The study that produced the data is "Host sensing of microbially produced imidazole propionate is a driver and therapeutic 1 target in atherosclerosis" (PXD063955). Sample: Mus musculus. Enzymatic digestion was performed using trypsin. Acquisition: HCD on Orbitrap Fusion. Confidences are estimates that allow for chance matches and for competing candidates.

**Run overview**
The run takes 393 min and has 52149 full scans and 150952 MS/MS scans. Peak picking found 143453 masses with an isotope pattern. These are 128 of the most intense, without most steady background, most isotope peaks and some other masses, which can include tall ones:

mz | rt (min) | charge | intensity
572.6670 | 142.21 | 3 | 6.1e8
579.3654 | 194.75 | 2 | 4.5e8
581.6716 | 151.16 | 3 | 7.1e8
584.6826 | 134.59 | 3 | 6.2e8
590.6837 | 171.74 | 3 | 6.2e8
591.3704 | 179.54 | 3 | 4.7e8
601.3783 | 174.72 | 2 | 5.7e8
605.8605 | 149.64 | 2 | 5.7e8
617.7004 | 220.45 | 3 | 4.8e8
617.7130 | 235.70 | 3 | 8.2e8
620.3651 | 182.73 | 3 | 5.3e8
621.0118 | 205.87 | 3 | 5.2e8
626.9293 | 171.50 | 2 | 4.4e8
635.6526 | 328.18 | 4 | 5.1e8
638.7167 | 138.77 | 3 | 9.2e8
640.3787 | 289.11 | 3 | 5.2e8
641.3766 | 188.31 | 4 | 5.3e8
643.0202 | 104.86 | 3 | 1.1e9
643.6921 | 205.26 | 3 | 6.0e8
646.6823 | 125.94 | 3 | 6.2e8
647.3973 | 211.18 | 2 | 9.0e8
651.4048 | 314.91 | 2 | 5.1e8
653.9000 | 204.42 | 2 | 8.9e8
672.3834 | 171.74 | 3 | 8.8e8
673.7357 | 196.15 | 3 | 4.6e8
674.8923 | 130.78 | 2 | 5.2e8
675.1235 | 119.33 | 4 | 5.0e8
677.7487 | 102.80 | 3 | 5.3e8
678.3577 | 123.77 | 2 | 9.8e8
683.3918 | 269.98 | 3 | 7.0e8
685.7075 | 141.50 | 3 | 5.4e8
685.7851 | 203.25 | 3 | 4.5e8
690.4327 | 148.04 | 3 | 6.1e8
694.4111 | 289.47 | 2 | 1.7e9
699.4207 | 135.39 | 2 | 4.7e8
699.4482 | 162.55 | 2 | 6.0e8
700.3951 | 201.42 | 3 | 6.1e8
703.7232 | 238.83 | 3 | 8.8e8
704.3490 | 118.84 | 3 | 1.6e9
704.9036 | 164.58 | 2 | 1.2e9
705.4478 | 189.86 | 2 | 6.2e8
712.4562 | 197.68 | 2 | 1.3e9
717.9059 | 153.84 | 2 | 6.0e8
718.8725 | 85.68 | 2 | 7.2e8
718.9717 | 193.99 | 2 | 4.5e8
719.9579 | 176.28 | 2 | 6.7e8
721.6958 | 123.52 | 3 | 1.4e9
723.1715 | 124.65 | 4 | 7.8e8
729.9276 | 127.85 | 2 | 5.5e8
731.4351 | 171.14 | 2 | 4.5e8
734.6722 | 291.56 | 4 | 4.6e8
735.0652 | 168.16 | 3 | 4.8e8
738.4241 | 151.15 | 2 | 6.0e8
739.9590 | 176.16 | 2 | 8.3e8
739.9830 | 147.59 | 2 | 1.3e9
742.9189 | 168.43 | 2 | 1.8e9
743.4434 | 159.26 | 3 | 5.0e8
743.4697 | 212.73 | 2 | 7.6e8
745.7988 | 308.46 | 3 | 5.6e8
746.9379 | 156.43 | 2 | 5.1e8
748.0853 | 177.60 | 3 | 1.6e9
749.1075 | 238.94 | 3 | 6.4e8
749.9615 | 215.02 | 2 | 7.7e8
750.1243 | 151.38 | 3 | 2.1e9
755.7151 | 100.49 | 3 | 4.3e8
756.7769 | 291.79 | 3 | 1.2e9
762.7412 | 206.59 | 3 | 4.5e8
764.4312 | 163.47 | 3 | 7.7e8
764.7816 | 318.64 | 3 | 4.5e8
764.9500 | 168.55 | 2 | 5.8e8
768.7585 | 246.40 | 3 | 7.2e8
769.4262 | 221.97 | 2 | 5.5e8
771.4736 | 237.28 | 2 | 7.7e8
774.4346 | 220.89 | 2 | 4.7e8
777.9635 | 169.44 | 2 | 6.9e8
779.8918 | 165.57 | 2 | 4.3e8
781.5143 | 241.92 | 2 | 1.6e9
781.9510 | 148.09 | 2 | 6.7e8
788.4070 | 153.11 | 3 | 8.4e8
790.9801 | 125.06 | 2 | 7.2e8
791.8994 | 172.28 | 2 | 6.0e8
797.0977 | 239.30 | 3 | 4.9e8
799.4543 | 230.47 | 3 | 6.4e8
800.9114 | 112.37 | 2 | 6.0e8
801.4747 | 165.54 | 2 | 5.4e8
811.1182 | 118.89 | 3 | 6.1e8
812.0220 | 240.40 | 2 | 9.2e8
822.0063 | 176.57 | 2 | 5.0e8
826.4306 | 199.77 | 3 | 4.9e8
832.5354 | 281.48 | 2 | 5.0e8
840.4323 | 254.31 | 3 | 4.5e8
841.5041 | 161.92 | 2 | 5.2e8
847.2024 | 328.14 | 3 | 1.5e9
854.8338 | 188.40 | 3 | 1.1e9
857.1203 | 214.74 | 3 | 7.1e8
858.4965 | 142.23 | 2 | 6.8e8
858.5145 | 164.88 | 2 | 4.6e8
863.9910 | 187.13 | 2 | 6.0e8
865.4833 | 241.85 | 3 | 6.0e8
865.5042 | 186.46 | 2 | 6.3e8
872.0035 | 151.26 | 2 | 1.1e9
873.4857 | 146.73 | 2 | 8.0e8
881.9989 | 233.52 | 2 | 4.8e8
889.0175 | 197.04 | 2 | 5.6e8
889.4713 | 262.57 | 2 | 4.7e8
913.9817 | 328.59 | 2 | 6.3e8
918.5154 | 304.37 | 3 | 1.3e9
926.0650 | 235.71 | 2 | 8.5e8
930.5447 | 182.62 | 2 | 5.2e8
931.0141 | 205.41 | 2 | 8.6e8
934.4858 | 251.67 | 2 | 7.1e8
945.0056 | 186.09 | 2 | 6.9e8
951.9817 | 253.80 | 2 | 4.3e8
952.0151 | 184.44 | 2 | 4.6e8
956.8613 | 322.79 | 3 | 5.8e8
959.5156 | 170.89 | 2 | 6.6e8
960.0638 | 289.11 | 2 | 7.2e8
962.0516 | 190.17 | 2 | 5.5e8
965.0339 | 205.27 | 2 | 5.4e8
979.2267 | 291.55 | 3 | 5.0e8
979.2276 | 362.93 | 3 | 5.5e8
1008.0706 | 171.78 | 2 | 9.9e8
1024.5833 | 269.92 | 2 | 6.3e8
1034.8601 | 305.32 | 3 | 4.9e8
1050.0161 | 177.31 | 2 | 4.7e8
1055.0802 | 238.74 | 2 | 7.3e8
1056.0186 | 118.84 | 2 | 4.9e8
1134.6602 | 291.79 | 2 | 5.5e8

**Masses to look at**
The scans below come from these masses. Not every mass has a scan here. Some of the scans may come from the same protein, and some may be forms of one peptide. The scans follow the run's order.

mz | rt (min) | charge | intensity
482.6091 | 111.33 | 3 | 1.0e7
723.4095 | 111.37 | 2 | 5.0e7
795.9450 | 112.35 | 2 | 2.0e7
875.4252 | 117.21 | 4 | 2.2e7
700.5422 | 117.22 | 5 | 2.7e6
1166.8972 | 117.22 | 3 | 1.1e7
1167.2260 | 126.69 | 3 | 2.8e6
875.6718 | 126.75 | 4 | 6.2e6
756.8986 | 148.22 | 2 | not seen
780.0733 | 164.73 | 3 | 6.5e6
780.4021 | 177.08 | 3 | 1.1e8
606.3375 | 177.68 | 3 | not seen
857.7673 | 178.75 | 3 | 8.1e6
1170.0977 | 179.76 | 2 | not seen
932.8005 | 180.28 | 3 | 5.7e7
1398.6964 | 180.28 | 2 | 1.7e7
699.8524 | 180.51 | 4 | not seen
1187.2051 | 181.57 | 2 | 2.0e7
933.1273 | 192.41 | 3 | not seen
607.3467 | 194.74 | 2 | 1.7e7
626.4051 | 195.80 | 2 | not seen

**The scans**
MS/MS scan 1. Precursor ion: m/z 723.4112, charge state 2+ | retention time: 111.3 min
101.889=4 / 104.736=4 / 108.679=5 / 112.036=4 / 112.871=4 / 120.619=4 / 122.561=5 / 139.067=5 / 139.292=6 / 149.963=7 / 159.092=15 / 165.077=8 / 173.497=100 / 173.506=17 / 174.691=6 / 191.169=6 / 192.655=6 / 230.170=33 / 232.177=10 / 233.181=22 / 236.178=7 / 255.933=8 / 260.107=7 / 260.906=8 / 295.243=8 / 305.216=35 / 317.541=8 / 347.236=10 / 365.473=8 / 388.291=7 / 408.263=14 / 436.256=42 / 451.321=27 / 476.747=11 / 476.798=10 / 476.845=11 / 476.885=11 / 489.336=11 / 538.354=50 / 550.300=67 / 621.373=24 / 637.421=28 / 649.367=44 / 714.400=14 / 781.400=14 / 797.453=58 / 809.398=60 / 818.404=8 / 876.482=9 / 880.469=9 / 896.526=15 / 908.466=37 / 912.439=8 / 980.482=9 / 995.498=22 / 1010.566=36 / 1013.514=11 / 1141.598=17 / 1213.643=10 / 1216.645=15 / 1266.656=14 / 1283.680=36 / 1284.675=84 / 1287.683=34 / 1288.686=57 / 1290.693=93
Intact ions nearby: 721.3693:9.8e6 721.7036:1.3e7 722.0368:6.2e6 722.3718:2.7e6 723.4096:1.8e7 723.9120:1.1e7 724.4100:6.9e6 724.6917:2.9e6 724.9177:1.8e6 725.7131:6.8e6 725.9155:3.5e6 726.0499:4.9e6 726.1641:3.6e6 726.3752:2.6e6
What each peak is:
m/z 451.321: y1 +K[TMTpro]
m/z 538.354: y2 +S
m/z 637.421: y3 +V
m/z 797.453: y4 +C[Carbamidomethyl]
m/z 896.526: y5 +V
m/z 1010.566: y6 +N
m/z 436.256: b1 +[TMTpro]-M
m/z 550.300: b2 +N
m/z 649.367: b3 +V
m/z 809.398: b4 +C[Carbamidomethyl]
m/z 908.466: b5 +V
m/z 995.498: b6 +S
m/z 408.263: a1
m/z 621.373: a3
m/z 781.400: a4
m/z 880.469: a5
m/z 714.400: precursor-18(2+)
m/z 305.216: tag ion
Top candidate: [TMTpro]-MNVC[Carbamidomethyl]VSK[TMTpro]
ID confidence: 99%
Other candidates: n/a
Source protein: Heterogeneous nuclear ribonucleoprotein L (Hnrnpl, Q8R081)

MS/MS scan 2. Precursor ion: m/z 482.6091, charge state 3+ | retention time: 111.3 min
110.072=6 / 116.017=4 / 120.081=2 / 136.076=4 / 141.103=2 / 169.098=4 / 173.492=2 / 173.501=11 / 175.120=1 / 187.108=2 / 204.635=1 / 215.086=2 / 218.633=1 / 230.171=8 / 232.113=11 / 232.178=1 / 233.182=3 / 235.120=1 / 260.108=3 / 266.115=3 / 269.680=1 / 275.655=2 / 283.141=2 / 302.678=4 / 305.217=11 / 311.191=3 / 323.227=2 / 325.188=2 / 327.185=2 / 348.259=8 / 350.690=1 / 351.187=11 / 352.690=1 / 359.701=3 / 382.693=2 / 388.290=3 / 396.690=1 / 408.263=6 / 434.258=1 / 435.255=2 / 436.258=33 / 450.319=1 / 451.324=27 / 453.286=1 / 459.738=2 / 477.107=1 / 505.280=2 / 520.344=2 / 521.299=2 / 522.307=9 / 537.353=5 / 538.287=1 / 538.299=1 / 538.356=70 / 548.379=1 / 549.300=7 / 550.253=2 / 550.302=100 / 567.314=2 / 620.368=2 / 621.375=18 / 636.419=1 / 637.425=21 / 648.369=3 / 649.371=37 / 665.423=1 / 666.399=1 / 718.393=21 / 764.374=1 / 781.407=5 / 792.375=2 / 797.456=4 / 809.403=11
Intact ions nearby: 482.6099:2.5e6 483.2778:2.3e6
Same neutral mass as scan 1, at another charge and at about the same time. Shared peaks include scan 1's b1, b2, b3, b4, y1, y2, y3 and y4.
What each peak is:
m/z 451.324: y1 +K[TMTpro]
m/z 538.356: y2 +S
m/z 269.680: y2(2+)
m/z 637.425: y3 +V
m/z 797.456: y4 +C[Carbamidomethyl]
m/z 436.258: b1 +[TMTpro]-M
m/z 550.302: b2 +N
m/z 649.371: b3 +V
m/z 809.403: b4 +C[Carbamidomethyl]
m/z 520.344: y2-18
m/z 792.375: b4-17
m/z 408.263: a1
m/z 522.307: a2
m/z 621.375: a3
m/z 781.407: a4
m/z 169.098: int VS-18
m/z 187.108: int VS
m/z 232.113: int VC[Carbamidomethyl]-28
m/z 260.108: int VC[Carbamidomethyl]
m/z 305.217: tag ion
Top candidate: [TMTpro]-MNVC[Carbamidomethyl]VSK[TMTpro]
ID confidence: 99%
Other candidates: n/a
Source protein: Heterogeneous nuclear ribonucleoprotein L (Hnrnpl, Q8R081)

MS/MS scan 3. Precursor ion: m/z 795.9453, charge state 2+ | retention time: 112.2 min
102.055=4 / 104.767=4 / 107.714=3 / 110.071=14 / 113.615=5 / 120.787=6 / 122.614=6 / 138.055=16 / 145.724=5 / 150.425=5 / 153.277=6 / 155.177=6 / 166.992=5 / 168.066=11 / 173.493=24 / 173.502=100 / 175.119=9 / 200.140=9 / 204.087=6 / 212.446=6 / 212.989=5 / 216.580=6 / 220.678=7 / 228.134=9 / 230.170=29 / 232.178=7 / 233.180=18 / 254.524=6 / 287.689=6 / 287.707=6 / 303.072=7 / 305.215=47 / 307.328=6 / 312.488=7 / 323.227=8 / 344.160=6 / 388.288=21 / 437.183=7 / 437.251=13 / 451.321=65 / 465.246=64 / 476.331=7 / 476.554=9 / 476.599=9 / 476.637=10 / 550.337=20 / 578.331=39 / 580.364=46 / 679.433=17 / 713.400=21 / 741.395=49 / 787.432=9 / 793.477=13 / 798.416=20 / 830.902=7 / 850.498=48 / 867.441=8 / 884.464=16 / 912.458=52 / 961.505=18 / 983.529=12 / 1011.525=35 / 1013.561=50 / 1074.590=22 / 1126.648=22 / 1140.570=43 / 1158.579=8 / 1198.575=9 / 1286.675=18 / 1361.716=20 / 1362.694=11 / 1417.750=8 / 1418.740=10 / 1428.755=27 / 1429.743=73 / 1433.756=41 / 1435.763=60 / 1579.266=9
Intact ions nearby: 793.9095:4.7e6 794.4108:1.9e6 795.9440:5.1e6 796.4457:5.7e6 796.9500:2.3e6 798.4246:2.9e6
What each peak is:
m/z 451.321: y1 +K[TMTpro]
m/z 580.364: y2 +E
m/z 679.433: y3 +V
m/z 793.477: y4 +N
m/z 850.498: y5 +G
m/z 1013.561: y6 +Y
m/z 1126.648: y7 +L
m/z 465.246: b1 +[TMTpro]-C[Carbamidomethyl]
m/z 578.331: b2 +L
m/z 741.395: b3 +Y
m/z 798.416: b4 +G
m/z 912.458: b5 +N
m/z 1011.525: b6 +V
m/z 1140.570: b7 +E
m/z 437.251: a1
m/z 550.337: a2
m/z 713.400: a3
m/z 884.464: a5
m/z 983.529: a6
m/z 787.432: precursor-17(2+)
m/z 102.055: E immonium
m/z 305.215: tag ion
Top candidate: [TMTpro]-C[Carbamidomethyl]LYGNVEK[TMTpro]
ID confidence: 99%
Other candidates: n/a
Source protein: Heterogeneous nuclear ribonucleoprotein L (Hnrnpl, Q8R081)

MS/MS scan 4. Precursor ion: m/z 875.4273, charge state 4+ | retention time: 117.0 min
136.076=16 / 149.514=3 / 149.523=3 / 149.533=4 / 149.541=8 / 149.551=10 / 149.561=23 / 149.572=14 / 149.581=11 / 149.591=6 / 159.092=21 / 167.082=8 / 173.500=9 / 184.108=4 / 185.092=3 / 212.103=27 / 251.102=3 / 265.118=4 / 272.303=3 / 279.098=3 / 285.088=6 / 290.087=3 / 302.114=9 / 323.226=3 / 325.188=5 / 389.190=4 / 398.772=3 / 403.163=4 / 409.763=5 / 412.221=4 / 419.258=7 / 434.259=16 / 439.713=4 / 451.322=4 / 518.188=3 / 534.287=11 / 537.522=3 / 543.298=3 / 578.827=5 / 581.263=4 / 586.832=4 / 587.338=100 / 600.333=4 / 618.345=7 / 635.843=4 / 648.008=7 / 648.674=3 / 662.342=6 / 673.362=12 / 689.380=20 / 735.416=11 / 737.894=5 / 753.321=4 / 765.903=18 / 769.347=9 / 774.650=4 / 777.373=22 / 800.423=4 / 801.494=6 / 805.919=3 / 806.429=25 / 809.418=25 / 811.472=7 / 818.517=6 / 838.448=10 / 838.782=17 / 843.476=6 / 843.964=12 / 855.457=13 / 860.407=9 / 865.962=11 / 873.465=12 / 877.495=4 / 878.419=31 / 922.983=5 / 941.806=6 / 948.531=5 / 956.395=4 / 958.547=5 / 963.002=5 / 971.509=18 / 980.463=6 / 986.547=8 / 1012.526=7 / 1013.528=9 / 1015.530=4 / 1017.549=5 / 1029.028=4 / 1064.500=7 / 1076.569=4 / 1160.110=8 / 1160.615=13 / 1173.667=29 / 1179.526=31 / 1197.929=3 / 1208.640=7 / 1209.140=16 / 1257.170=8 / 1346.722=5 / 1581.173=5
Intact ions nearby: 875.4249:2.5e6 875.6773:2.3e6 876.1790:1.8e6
What each peak is:
m/z 818.517: y4
m/z 409.763: y4(2+)
m/z 1173.667: y8
m/z 587.338: y8(2+)
m/z 673.362: y10(2+) +GD
m/z 765.903: y12(2+) +GQ
m/z 809.418: y13(2+) +S
m/z 865.962: y14(2+) +L
m/z 922.983: y15(2+) +N
m/z 971.509: y16(2+) +P
m/z 648.008: y16(3+)
m/z 419.258: b1 +[TMTpro]-N
m/z 534.287: b2 +D
m/z 662.342: b3 +Q
m/z 777.373: b4 +D
m/z 878.419: b5 +T
m/z 1064.500: b6 +W
m/z 1179.526: b7 +D
m/z 801.494: y4-17
m/z 578.827: y8-17(2+)
m/z 635.843: y9-18(2+)
m/z 963.002: y16-17(2+)
m/z 860.407: b5-18
m/z 184.108: int NP-28
m/z 212.103: int NP
m/z 251.102: int DY-28
m/z 265.118: int YT
m/z 279.098: int DY
m/z 302.114: int WD
m/z 325.188: int PNL
m/z 403.163: int DTW
m/z 412.221: int PNLS
m/z 518.188: int DTWD
m/z 136.076: Y immonium
m/z 159.092: W immonium
Top candidate: [TMTpro]-NDQDTWDYTNPNLSGQGDPGSNPNK[TMTpro]R
ID confidence: 99%
Other candidates: n/a
Source protein: Heterogeneous nuclear ribonucleoprotein L (Hnrnpl, Q8R081)

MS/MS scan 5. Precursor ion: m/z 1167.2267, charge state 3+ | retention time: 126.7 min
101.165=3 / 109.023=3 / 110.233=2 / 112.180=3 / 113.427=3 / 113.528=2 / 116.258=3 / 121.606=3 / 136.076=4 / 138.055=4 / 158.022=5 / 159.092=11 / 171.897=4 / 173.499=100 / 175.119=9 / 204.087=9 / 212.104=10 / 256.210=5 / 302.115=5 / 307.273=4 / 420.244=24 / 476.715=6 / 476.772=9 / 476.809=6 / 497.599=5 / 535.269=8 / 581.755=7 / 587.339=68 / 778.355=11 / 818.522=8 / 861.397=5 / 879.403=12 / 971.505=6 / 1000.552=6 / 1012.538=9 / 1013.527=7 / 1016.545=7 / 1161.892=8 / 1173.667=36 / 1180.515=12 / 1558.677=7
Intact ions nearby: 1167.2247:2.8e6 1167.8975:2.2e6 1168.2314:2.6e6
Against scan 4, the neutral mass is about 0.98 Da heavier. Shared peaks include that scan's y4, y8, y8(2+) and y16(2+). Moved by the same mass: that scan's b1 to 420.244, b2 to 535.269, b4 to 778.355, b5 to 879.403, b7 to 1180.515.
What each peak is:
m/z 175.119: y1 +R
m/z 818.522: y4 +PNK[TMTpro]
m/z 1173.667: y8
m/z 587.339: y8(2+)
m/z 971.505: y16(2+)
m/z 420.244: b1 +[TMTpro]-N[Deamidated]
m/z 535.269: b2 +D
m/z 778.355: b4 +QD
m/z 879.403: b5 +T
m/z 1180.515: b7 +WD
m/z 1558.677: b10 +YTN
m/z 861.397: b5-18
m/z 212.104: int NP
m/z 302.115: int WD
m/z 136.076: Y immonium
m/z 159.092: W immonium
Top candidate: [TMTpro]-N[Deamidated]DQDTWDYTNPNLSGQGDPGSNPNK[TMTpro]R
ID confidence: 90%
Other candidates: n/a
Source protein: Heterogeneous nuclear ribonucleoprotein L (Hnrnpl, Q8R081)

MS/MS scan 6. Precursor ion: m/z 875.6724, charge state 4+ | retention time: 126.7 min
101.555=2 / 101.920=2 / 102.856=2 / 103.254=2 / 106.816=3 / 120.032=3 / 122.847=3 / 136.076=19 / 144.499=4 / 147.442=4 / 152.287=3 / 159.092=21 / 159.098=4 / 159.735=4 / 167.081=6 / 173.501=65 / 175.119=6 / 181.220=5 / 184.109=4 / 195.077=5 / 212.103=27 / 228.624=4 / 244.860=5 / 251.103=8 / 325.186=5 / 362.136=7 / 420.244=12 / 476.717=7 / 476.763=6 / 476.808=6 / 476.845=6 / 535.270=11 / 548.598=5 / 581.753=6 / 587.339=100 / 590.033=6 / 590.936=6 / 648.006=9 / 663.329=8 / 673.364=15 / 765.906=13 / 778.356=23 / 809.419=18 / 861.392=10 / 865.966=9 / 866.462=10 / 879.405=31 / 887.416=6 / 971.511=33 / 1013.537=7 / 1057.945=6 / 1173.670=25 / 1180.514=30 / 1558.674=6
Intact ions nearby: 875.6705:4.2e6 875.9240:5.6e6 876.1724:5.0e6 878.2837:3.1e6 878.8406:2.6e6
The same neutral mass as scan 5, in a different charge state and at about the same time. Recurring here: that scan's b4, b5, b7, b10, y1, y8, y8(2+) and y16(2+).
What each peak is:
m/z 175.119: y1 +R
m/z 1173.670: y8
m/z 587.339: y8(2+)
m/z 673.364: y10(2+) +GD
m/z 765.906: y12(2+) +GQ
m/z 809.419: y13(2+) +S
m/z 865.966: y14(2+) +L
m/z 971.511: y16(2+) +PN
m/z 648.006: y16(3+)
m/z 420.244: b1 +[TMTpro]-N[Deamidated]
m/z 535.270: b2 +D
m/z 663.329: b3 +Q
m/z 778.356: b4 +D
m/z 879.405: b5 +T
m/z 1180.514: b7 +WD
m/z 1558.674: b10 +YTN
m/z 861.392: b5-18
m/z 184.109: int NP-28
m/z 212.103: int NP
m/z 325.186: int PNL
m/z 136.076: Y immonium
m/z 159.092: W immonium
m/z 866.462: y14(2+) iso1
Top candidate: [TMTpro]-N[Deamidated]DQDTWDYTNPNLSGQGDPGSNPNK[TMTpro]R
ID confidence: 99%
Other candidates: n/a
Source protein: Heterogeneous nuclear ribonucleoprotein L (Hnrnpl, Q8R081)

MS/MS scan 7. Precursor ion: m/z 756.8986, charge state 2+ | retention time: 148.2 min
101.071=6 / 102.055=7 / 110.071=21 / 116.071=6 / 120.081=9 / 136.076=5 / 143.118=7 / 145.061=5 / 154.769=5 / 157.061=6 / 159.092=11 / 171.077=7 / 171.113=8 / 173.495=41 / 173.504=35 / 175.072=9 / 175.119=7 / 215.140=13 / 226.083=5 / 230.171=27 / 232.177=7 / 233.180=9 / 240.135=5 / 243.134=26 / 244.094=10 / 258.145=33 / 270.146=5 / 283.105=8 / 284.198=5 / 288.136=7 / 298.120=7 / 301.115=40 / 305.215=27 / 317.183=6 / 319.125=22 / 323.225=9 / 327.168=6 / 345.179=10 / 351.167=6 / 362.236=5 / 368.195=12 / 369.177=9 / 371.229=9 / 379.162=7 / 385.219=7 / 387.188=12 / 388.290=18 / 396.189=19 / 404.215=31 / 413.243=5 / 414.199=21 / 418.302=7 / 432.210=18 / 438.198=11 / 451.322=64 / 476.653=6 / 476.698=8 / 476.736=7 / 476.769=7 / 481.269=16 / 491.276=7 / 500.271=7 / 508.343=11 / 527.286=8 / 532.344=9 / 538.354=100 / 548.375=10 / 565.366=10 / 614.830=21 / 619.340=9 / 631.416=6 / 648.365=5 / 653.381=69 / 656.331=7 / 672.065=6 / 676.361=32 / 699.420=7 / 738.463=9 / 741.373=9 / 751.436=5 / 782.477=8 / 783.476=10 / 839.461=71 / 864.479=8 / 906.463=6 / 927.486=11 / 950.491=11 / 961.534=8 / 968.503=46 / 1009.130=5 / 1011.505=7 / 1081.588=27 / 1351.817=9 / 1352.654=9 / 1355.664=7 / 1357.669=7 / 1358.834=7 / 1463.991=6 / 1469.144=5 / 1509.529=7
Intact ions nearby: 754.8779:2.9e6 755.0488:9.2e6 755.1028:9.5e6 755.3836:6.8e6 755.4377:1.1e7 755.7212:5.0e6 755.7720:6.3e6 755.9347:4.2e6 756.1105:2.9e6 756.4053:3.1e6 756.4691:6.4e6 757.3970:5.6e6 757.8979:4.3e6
What each peak is:
m/z 451.322: y1 +K[TMTpro]
m/z 538.354: y2 +S
m/z 653.381: y3 +D
m/z 839.461: y4 +W
m/z 968.503: y5 +E
m/z 1081.588: y6 +L
m/z 175.072: b2 +SS
m/z 319.125: b4 +SG
m/z 432.210: b5 +L
m/z 950.491: y5-18
m/z 157.061: b2-18
m/z 244.094: b3-18
m/z 301.115: b4-18
m/z 414.199: b5-18
m/z 527.286: b6-18
m/z 656.331: b7-18
m/z 404.215: a5
m/z 240.135: int SGL-18
m/z 258.145: int SGL
m/z 284.198: int GLL
m/z 345.179: int SSGL
m/z 371.229: int SGLL
m/z 413.243: int GLLE
m/z 102.055: E immonium
m/z 159.092: W immonium
m/z 305.215: tag ion
Top candidate: SSSGLLEWDSK[TMTpro]
ID confidence: 99%
Other candidates: n/a
Source protein: Heterogeneous nuclear ribonucleoprotein L (Hnrnpl, Q8R081)

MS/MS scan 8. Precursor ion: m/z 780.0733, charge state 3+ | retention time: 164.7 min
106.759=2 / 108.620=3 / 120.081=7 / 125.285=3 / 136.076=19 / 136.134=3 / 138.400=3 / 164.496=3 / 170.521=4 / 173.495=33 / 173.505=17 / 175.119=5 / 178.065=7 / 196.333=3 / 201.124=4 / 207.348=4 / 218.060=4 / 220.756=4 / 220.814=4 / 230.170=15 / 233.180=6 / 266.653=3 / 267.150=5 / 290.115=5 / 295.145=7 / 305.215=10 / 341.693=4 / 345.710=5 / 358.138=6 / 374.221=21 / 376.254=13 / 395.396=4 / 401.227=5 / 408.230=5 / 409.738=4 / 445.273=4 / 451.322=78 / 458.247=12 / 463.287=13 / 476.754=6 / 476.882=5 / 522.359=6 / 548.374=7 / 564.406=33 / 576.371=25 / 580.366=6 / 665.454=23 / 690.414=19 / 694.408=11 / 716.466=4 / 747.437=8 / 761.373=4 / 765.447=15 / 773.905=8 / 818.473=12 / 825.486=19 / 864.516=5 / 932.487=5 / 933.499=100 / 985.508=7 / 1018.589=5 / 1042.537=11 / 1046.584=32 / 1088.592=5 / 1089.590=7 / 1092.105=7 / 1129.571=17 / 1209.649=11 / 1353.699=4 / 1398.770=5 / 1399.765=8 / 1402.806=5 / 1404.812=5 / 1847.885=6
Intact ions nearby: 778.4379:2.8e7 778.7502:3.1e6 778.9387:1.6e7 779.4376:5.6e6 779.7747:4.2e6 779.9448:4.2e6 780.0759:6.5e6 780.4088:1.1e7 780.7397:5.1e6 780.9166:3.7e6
What each peak is:
m/z 451.322: y1 +K[TMTpro]
m/z 564.406: y2 +L
m/z 665.454: y3 +T
m/z 825.486: y4 +C[Carbamidomethyl]
m/z 1042.537: y6 +GC[Carbamidomethyl]
m/z 1129.571: y7 +S
m/z 376.254: b1 +[TMTpro]-A
m/z 463.287: b2 +S
m/z 576.371: b3 +L
m/z 690.414: b4 +N
m/z 747.437: b5 +G
m/z 818.473: b6 +A
m/z 933.499: b7 +D
m/z 1046.584: b8 +I
m/z 1209.649: b9 +Y
m/z 1353.699: b11 +SG
m/z 445.273: b2-18
m/z 548.374: a3
m/z 1018.589: a8
m/z 201.124: int SL
m/z 218.060: int GC[Carbamidomethyl]
m/z 358.138: int NGAD
m/z 136.076: Y immonium
m/z 305.215: tag ion
Top candidate: [TMTpro]-ASLNGADIYSGC[Carbamidomethyl]C[Carbamidomethyl]TLK[TMTpro]
ID confidence: 99%
Other candidates: n/a
Source protein: Heterogeneous nuclear ribonucleoprotein L (Hnrnpl, Q8R081)

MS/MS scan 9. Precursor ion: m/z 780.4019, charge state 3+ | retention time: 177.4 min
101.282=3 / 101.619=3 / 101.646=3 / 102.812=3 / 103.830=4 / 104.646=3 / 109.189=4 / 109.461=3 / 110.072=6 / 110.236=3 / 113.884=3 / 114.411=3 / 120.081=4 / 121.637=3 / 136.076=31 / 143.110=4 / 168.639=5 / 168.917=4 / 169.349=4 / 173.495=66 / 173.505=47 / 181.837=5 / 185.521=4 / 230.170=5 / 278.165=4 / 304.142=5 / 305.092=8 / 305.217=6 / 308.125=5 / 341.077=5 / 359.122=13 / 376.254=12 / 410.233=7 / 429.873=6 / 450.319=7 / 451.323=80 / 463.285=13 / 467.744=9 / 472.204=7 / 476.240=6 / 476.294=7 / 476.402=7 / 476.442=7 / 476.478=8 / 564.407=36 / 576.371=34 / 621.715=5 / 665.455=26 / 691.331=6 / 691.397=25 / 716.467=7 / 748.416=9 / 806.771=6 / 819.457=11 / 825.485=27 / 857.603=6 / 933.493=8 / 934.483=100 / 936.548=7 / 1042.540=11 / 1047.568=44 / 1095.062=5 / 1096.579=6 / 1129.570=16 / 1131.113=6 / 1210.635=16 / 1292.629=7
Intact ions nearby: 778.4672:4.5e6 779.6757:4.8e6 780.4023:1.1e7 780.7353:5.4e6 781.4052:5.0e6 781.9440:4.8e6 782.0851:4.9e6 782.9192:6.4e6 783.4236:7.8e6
Relative to scan 8, the neutral mass is about 0.99 Da heavier. Recurring here: scan 8's b2, b3, y1, y2, y3, y4, y6 and y7. Shifted by that mass: scan 8's b4 to 691.397, b5 to 748.416, b6 to 819.457, b7 to 934.483, b8 to 1047.568.
What each peak is:
m/z 451.323: y1 +K[TMTpro]
m/z 564.407: y2 +L
m/z 665.455: y3 +T
m/z 825.485: y4 +C[Carbamidomethyl]
m/z 1042.540: y6 +GC[Carbamidomethyl]
m/z 1129.570: y7 +S
m/z 1292.629: y8 +Y
m/z 376.254: b1 +[TMTpro]-A
m/z 463.285: b2 +S
m/z 576.371: b3 +L
m/z 691.397: b4 +N[Deamidated]
m/z 748.416: b5 +G
m/z 819.457: b6 +A
m/z 934.483: b7 +D
m/z 1047.568: b8 +I
m/z 1210.635: b9 +Y
m/z 305.092: int SGC[Carbamidomethyl]
m/z 308.125: int YSG
m/z 359.122: int N[Deamidated]GAD
m/z 136.076: Y immonium
m/z 305.217: tag ion
Top candidate: [TMTpro]-ASLN[Deamidated]GADIYSGC[Carbamidomethyl]C[Carbamidomethyl]TLK[TMTpro]
ID confidence: 99%
Other candidates: n/a
Source protein: Heterogeneous nuclear ribonucleoprotein L (Hnrnpl, Q8R081)

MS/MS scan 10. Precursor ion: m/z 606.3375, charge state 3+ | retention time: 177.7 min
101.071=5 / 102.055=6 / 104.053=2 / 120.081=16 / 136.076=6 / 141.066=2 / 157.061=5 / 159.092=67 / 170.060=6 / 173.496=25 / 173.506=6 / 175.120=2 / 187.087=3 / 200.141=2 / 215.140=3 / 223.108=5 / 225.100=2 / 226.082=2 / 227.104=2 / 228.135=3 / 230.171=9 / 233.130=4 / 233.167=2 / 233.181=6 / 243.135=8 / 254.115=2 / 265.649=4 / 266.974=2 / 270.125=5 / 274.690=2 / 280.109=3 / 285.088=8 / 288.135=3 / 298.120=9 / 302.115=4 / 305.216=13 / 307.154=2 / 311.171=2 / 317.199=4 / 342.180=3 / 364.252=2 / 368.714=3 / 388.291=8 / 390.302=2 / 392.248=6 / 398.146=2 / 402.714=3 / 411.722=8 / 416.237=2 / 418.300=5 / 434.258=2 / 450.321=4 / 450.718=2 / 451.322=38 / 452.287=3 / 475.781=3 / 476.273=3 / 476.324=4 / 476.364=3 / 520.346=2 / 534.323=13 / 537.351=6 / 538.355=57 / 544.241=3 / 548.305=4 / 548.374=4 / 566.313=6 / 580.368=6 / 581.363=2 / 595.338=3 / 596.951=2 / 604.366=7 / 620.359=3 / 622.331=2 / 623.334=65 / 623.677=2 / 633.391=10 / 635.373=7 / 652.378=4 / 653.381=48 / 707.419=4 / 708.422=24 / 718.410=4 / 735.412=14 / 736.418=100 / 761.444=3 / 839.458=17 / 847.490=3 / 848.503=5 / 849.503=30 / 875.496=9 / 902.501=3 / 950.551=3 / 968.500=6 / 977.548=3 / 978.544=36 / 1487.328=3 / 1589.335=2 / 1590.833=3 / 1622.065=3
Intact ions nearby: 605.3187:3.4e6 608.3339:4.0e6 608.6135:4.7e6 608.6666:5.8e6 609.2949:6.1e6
Relative to scan 7, the neutral mass is about 304.21 Da heavier. The peaks in common include that scan's y1, y2, y3, y4 and y5. Moved by the same mass: that scan's b4 to 623.334, b5 to 736.418.
What each peak is:
m/z 451.322: y1 +K[TMTpro]
m/z 538.355: y2 +S
m/z 653.381: y3 +D
m/z 839.458: y4 +W
m/z 968.500: y5 +E
m/z 392.248: b1 +[TMTpro]-S
m/z 566.313: b3 +SS
m/z 623.334: b4 +G
m/z 736.418: b5 +L
m/z 849.503: b6 +L
m/z 978.544: b7 +E
m/z 520.346: y2-18
m/z 635.373: y3-18
m/z 411.722: y4-17(2+)
m/z 548.305: b3-18
m/z 718.410: b5-18
m/z 364.252: a1
m/z 595.338: a4
m/z 708.422: a5
m/z 950.551: a7
m/z 215.140: int LE-28
m/z 243.135: int LE
m/z 302.115: int WD
m/z 544.241: int LEWD
m/z 102.055: E immonium
m/z 159.092: W immonium
m/z 305.216: tag ion
Top candidate: [TMTpro]-SSSGLLEWDSK[TMTpro]
ID confidence: 99%
Other candidates: n/a
Source protein: Heterogeneous nuclear ribonucleoprotein L (Hnrnpl, Q8R081)

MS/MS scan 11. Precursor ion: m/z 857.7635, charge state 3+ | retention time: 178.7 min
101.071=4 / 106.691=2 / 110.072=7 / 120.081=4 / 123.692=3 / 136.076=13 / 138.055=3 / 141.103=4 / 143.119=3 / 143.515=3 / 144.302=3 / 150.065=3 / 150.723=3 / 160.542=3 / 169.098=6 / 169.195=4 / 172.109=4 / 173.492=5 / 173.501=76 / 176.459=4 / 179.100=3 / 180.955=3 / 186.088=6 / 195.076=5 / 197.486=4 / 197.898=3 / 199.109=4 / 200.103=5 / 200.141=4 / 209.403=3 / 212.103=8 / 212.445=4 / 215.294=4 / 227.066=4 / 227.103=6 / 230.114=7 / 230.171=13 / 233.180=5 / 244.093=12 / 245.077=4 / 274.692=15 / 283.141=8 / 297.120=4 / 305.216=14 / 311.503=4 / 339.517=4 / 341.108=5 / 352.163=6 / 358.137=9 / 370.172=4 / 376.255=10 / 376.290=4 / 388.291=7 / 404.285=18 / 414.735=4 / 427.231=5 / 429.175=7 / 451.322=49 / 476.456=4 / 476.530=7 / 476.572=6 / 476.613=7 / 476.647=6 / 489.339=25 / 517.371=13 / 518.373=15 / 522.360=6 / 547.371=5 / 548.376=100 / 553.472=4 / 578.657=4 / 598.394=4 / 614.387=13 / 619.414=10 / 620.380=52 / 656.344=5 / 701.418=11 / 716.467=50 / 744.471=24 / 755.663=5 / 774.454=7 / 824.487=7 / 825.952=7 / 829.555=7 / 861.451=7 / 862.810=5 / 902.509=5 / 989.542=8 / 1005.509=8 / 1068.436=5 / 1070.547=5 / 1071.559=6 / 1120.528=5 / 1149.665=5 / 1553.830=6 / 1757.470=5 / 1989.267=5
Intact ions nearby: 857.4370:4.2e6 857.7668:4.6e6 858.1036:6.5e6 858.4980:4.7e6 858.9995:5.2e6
What each peak is:
m/z 451.322: y1 +K[TMTpro]
m/z 614.387: y2 +Y
m/z 701.418: y3 +S
m/z 861.451: y4 +C[Carbamidomethyl]
m/z 1005.509: y6 +GS
m/z 1120.528: y7 +D
m/z 376.255: b1 +[TMTpro]-A
m/z 489.339: b2 +I
m/z 620.380: b3 +M
m/z 774.454: b5 +PG
m/z 902.509: b6 +Q
m/z 989.542: b7 +S
m/z 283.141: int PGQ
m/z 370.172: int PGQS
m/z 101.071: Q immonium
m/z 136.076: Y immonium
m/z 305.216: tag ion
Top candidate: [TMTpro]-AIMPGQSYGLEDGSC[Carbamidomethyl]SYK[TMTpro]
ID confidence: 99%
Other candidates: n/a
Source protein: Heterogeneous nuclear ribonucleoprotein L (Hnrnpl, Q8R081)

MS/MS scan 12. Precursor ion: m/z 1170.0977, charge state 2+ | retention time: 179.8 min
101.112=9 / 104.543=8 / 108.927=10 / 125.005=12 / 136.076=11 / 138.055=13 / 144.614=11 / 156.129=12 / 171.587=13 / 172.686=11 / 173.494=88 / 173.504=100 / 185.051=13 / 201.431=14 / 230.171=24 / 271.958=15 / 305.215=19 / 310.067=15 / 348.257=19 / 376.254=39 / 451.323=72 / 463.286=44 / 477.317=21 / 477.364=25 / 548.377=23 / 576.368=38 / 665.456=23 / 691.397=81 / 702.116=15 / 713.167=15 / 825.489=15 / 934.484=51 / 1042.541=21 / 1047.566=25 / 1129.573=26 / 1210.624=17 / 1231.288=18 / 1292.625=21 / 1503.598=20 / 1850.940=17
The same neutral mass as scan 9, at another charge, but 2 min later. Shared peaks include scan 9's b8, b9, y1, y3, y4, y6, y7 and y8.
What each peak is:
m/z 451.323: y1 +K[TMTpro]
m/z 665.456: y3 +TL
m/z 825.489: y4 +C[Carbamidomethyl]
m/z 1042.541: y6 +GC[Carbamidomethyl]
m/z 1129.573: y7 +S
m/z 1292.625: y8 +Y
m/z 376.254: b1 +[TMTpro]-A
m/z 463.286: b2 +S
m/z 576.368: b3 +L
m/z 691.397: b4 +N[Deamidated]
m/z 934.484: b7 +GAD
m/z 1047.566: b8 +I
m/z 1210.624: b9 +Y
m/z 348.257: a1
m/z 548.377: a3
m/z 136.076: Y immonium
m/z 305.215: tag ion
Top candidate: [TMTpro]-ASLN[Deamidated]GADIYSGC[Carbamidomethyl]C[Carbamidomethyl]TLK[TMTpro]
ID confidence: 99%
Other candidates: n/a
Source protein: Heterogeneous nuclear ribonucleoprotein L (Hnrnpl, Q8R081)

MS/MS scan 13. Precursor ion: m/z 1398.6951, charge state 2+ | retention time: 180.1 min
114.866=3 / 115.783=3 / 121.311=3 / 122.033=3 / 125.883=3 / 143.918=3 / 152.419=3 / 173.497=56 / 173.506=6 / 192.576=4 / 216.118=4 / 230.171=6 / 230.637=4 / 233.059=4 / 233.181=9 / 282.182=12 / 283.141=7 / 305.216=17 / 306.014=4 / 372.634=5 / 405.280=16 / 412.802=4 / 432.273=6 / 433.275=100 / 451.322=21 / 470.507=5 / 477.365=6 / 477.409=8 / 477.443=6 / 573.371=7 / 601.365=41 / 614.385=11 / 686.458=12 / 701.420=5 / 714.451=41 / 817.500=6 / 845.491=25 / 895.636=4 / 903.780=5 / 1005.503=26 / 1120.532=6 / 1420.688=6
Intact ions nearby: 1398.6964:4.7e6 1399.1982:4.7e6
Against scan 11, the neutral mass is about 225.11 Da heavier. Shared peaks include that scan's y1, y2, y3, y6 and y7. Shifted by that mass: that scan's b1 to 601.365 (b3 here), b2 to 714.451 (b4 here), b3 to 845.491 (b5 here).
What each peak is:
m/z 451.322: y1 +K[TMTpro]
m/z 614.385: y2 +Y
m/z 701.420: y3 +S
m/z 1005.503: y6 +GSC[Carbamidomethyl]
m/z 1120.532: y7 +D
m/z 433.275: b1 +[TMTpro]-Q
m/z 601.365: b3 +PA
m/z 714.451: b4 +I
m/z 845.491: b5 +M
m/z 405.280: a1
m/z 573.371: a3
m/z 686.458: a4
m/z 817.500: a5
m/z 282.182: int PAI
m/z 283.141: int PGQ
m/z 305.216: tag ion
Top candidate: [TMTpro]-QPAIMPGQSYGLEDGSC[Carbamidomethyl]SYK[TMTpro]
ID confidence: 90%
Other candidates: n/a
Source protein: Heterogeneous nuclear ribonucleoprotein L (Hnrnpl, Q8R081)

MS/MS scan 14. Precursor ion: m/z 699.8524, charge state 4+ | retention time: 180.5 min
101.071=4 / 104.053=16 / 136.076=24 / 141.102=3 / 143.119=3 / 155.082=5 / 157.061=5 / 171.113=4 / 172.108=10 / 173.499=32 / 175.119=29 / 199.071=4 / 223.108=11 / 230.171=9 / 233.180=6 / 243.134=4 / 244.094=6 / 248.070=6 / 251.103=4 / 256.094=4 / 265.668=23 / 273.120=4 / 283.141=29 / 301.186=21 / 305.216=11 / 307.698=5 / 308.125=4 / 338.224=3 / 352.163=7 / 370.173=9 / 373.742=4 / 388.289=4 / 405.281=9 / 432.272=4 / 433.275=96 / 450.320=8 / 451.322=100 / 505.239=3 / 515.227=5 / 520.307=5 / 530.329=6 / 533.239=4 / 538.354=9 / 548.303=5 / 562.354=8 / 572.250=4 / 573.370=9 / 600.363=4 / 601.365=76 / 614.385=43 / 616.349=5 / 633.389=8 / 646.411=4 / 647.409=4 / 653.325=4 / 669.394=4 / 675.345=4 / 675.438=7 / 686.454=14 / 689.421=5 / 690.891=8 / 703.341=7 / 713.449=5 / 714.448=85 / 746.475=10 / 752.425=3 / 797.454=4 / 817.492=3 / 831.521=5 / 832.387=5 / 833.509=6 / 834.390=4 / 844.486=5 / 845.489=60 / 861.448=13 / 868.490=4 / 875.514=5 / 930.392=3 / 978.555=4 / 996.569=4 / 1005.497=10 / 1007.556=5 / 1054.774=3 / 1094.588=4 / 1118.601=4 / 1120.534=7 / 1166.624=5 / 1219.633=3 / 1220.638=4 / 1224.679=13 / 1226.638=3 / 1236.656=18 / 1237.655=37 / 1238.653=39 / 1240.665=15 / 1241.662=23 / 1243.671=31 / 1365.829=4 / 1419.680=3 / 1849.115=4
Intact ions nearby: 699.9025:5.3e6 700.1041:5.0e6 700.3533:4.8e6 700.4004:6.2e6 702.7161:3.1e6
Same neutral mass as scan 13, in a different charge state and at about the same time. Shared peaks include scan 13's b1, b3, b4, b5, y1, y2, y6 and y7.
What each peak is:
m/z 451.322: y1 +K[TMTpro]
m/z 614.385: y2 +Y
m/z 307.698: y2(2+)
m/z 861.448: y4 +C[Carbamidomethyl]S
m/z 1005.497: y6 +GS
m/z 1120.534: y7 +D
m/z 1419.680: y10 +GLE
m/z 433.275: b1 +[TMTpro]-Q
m/z 530.329: b2 +P
m/z 601.365: b3 +A
m/z 714.448: b4 +I
m/z 845.489: b5 +M
m/z 405.281: a1
m/z 573.370: a3
m/z 686.454: a4
m/z 817.492: a5
m/z 143.119: int GL-28
m/z 155.082: int PG
m/z 171.113: int GL
m/z 223.108: int SY-28
m/z 243.134: int LE
m/z 248.070: int SC[Carbamidomethyl]
m/z 251.103: int SY
m/z 273.120: int GQS
m/z 283.141: int PGQ
m/z 308.125: int SYG
m/z 370.173: int PGQS
m/z 533.239: int PGQSY
m/z 101.071: Q immonium
m/z 104.053: M immonium
m/z 136.076: Y immonium
m/z 305.216: tag ion
Top candidate: [TMTpro]-QPAIMPGQSYGLEDGSC[Carbamidomethyl]SYK[TMTpro]
ID confidence: 99%
Other candidates: n/a
Source protein: Heterogeneous nuclear ribonucleoprotein L (Hnrnpl, Q8R081)
Probably mixed in: [TMTpro]-SQLLSYIDR, 2+, precursor 699.90. Ions: y1 175.119, b2 520.307, b3 633.389, y5 653.325, b4 746.475, b5 833.509, b6 996.569, y8 1007.556, b8 1224.679

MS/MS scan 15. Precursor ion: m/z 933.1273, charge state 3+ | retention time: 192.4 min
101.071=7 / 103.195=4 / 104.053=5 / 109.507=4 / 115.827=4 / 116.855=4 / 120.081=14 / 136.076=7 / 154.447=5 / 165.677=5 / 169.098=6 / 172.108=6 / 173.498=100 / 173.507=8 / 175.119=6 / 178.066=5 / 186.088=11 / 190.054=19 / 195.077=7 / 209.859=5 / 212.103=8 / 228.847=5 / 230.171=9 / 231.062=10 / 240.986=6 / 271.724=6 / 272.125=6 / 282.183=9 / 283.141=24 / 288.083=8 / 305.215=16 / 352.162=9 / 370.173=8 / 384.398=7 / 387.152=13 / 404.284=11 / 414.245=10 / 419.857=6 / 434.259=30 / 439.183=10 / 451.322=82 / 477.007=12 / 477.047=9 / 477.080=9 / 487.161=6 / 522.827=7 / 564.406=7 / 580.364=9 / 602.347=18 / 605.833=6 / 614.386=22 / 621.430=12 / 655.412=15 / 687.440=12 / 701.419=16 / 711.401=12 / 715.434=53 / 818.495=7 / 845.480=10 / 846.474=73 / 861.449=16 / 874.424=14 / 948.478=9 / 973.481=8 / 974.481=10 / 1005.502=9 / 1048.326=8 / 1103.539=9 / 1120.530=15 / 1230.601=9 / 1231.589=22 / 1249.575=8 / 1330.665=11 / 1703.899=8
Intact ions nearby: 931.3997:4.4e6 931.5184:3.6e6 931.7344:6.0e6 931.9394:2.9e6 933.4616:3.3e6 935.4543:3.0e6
Compared with scan 14, the neutral mass is about 0.98 Da heavier. The peaks in common include scan 14's y1, y2, y4, y6 and y7. Moved by the same mass: scan 14's b1 to 434.259, b3 to 602.347, b4 to 715.434, b5 to 846.474.
What each peak is:
m/z 451.322: y1 +K[TMTpro]
m/z 614.386: y2 +Y
m/z 701.419: y3 +S
m/z 861.449: y4 +C[Carbamidomethyl]
m/z 948.478: y5 +S
m/z 1005.502: y6 +G
m/z 1120.530: y7 +D
m/z 1249.575: y8 +E
m/z 434.259: b1 +[TMTpro]-Q[Deamidated]
m/z 602.347: b3 +PA
m/z 715.434: b4 +I
m/z 846.474: b5 +M
m/z 687.440: a4
m/z 282.183: int PAI
m/z 283.141: int PGQ
m/z 370.173: int PGQS
m/z 101.071: Q immonium
m/z 104.053: M immonium
m/z 136.076: Y immonium
m/z 305.215: tag ion
Top candidate: [TMTpro]-Q[Deamidated]PAIMPGQSYGLEDGSC[Carbamidomethyl]SYK[TMTpro]
ID confidence: 99%
Other candidates: n/a
Source protein: Heterogeneous nuclear ribonucleoprotein L (Hnrnpl, Q8R081)

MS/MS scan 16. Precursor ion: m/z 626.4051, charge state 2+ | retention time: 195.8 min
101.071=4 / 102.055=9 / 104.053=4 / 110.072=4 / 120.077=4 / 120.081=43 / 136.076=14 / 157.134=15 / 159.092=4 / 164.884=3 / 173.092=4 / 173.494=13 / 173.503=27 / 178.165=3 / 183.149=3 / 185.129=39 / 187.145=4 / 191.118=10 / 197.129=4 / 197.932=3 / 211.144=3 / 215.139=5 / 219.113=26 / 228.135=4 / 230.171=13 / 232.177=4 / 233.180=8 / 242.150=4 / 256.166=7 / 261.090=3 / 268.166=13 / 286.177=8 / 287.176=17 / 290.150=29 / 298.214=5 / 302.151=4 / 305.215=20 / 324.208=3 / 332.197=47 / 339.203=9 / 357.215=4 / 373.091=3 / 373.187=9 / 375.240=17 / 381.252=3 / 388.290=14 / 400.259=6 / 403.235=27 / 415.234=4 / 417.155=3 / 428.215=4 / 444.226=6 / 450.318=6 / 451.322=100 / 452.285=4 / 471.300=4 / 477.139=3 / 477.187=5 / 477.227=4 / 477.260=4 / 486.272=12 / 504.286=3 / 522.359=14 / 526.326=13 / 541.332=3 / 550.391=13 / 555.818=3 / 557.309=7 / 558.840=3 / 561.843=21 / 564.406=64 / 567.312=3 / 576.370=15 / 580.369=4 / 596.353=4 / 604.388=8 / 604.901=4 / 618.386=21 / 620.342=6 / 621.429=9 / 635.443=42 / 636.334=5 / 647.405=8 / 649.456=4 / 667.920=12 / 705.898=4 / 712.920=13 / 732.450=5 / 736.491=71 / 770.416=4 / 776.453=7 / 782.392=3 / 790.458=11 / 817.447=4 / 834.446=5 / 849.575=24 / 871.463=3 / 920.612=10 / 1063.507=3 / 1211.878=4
What each peak is: none
Top candidate: unknown

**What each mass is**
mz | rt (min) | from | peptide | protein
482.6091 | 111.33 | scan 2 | [TMTpro]-MNVC[Carbamidomethyl]VSK[TMTpro] | Hnrnpl
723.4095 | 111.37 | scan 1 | [TMTpro]-MNVC[Carbamidomethyl]VSK[TMTpro] | Hnrnpl
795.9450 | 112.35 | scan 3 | [TMTpro]-C[Carbamidomethyl]LYGNVEK[TMTpro] | Hnrnpl
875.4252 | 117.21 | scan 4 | [TMTpro]-NDQDTWDYTNPNLSGQGDPGSNPNK[TMTpro]R | Hnrnpl
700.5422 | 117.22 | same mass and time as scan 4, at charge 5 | [TMTpro]-NDQDTWDYTNPNLSGQGDPGSNPNK[TMTpro]R | Hnrnpl
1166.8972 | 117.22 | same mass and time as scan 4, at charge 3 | [TMTpro]-NDQDTWDYTNPNLSGQGDPGSNPNK[TMTpro]R | Hnrnpl
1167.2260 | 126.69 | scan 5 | [TMTpro]-N[Deamidated]DQDTWDYTNPNLSGQGDPGSNPNK[TMTpro]R | Hnrnpl
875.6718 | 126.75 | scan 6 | [TMTpro]-N[Deamidated]DQDTWDYTNPNLSGQGDPGSNPNK[TMTpro]R | Hnrnpl
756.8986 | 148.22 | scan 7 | SSSGLLEWDSK[TMTpro] | Hnrnpl
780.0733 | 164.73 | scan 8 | [TMTpro]-ASLNGADIYSGC[Carbamidomethyl]C[Carbamidomethyl]TLK[TMTpro] | Hnrnpl
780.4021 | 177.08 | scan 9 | [TMTpro]-ASLN[Deamidated]GADIYSGC[Carbamidomethyl]C[Carbamidomethyl]TLK[TMTpro] | Hnrnpl
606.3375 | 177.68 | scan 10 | [TMTpro]-SSSGLLEWDSK[TMTpro] | Hnrnpl
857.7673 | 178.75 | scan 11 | [TMTpro]-AIMPGQSYGLEDGSC[Carbamidomethyl]SYK[TMTpro] | Hnrnpl
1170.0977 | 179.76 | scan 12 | [TMTpro]-ASLN[Deamidated]GADIYSGC[Carbamidomethyl]C[Carbamidomethyl]TLK[TMTpro] | Hnrnpl
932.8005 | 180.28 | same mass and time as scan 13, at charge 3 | [TMTpro]-QPAIMPGQSYGLEDGSC[Carbamidomethyl]SYK[TMTpro] | Hnrnpl
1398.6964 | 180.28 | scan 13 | [TMTpro]-QPAIMPGQSYGLEDGSC[Carbamidomethyl]SYK[TMTpro] | Hnrnpl
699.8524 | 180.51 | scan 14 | [TMTpro]-QPAIMPGQSYGLEDGSC[Carbamidomethyl]SYK[TMTpro] | Hnrnpl
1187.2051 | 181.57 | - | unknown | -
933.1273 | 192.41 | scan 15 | [TMTpro]-Q[Deamidated]PAIMPGQSYGLEDGSC[Carbamidomethyl]SYK[TMTpro] | Hnrnpl
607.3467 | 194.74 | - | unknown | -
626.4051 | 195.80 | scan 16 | unknown | -

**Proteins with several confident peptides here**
- Scans 1, 2, 3, 4, 5, 6, 7, 8, 9, 10, 11, 12, 13, 14 and 15: 7 peptides of Heterogeneous nuclear ribonucleoprotein L (Hnrnpl, Q8R081). These scans cover residues 246-261, 275-300, 401-408, 446-472 and 539-549 of its 586 residues.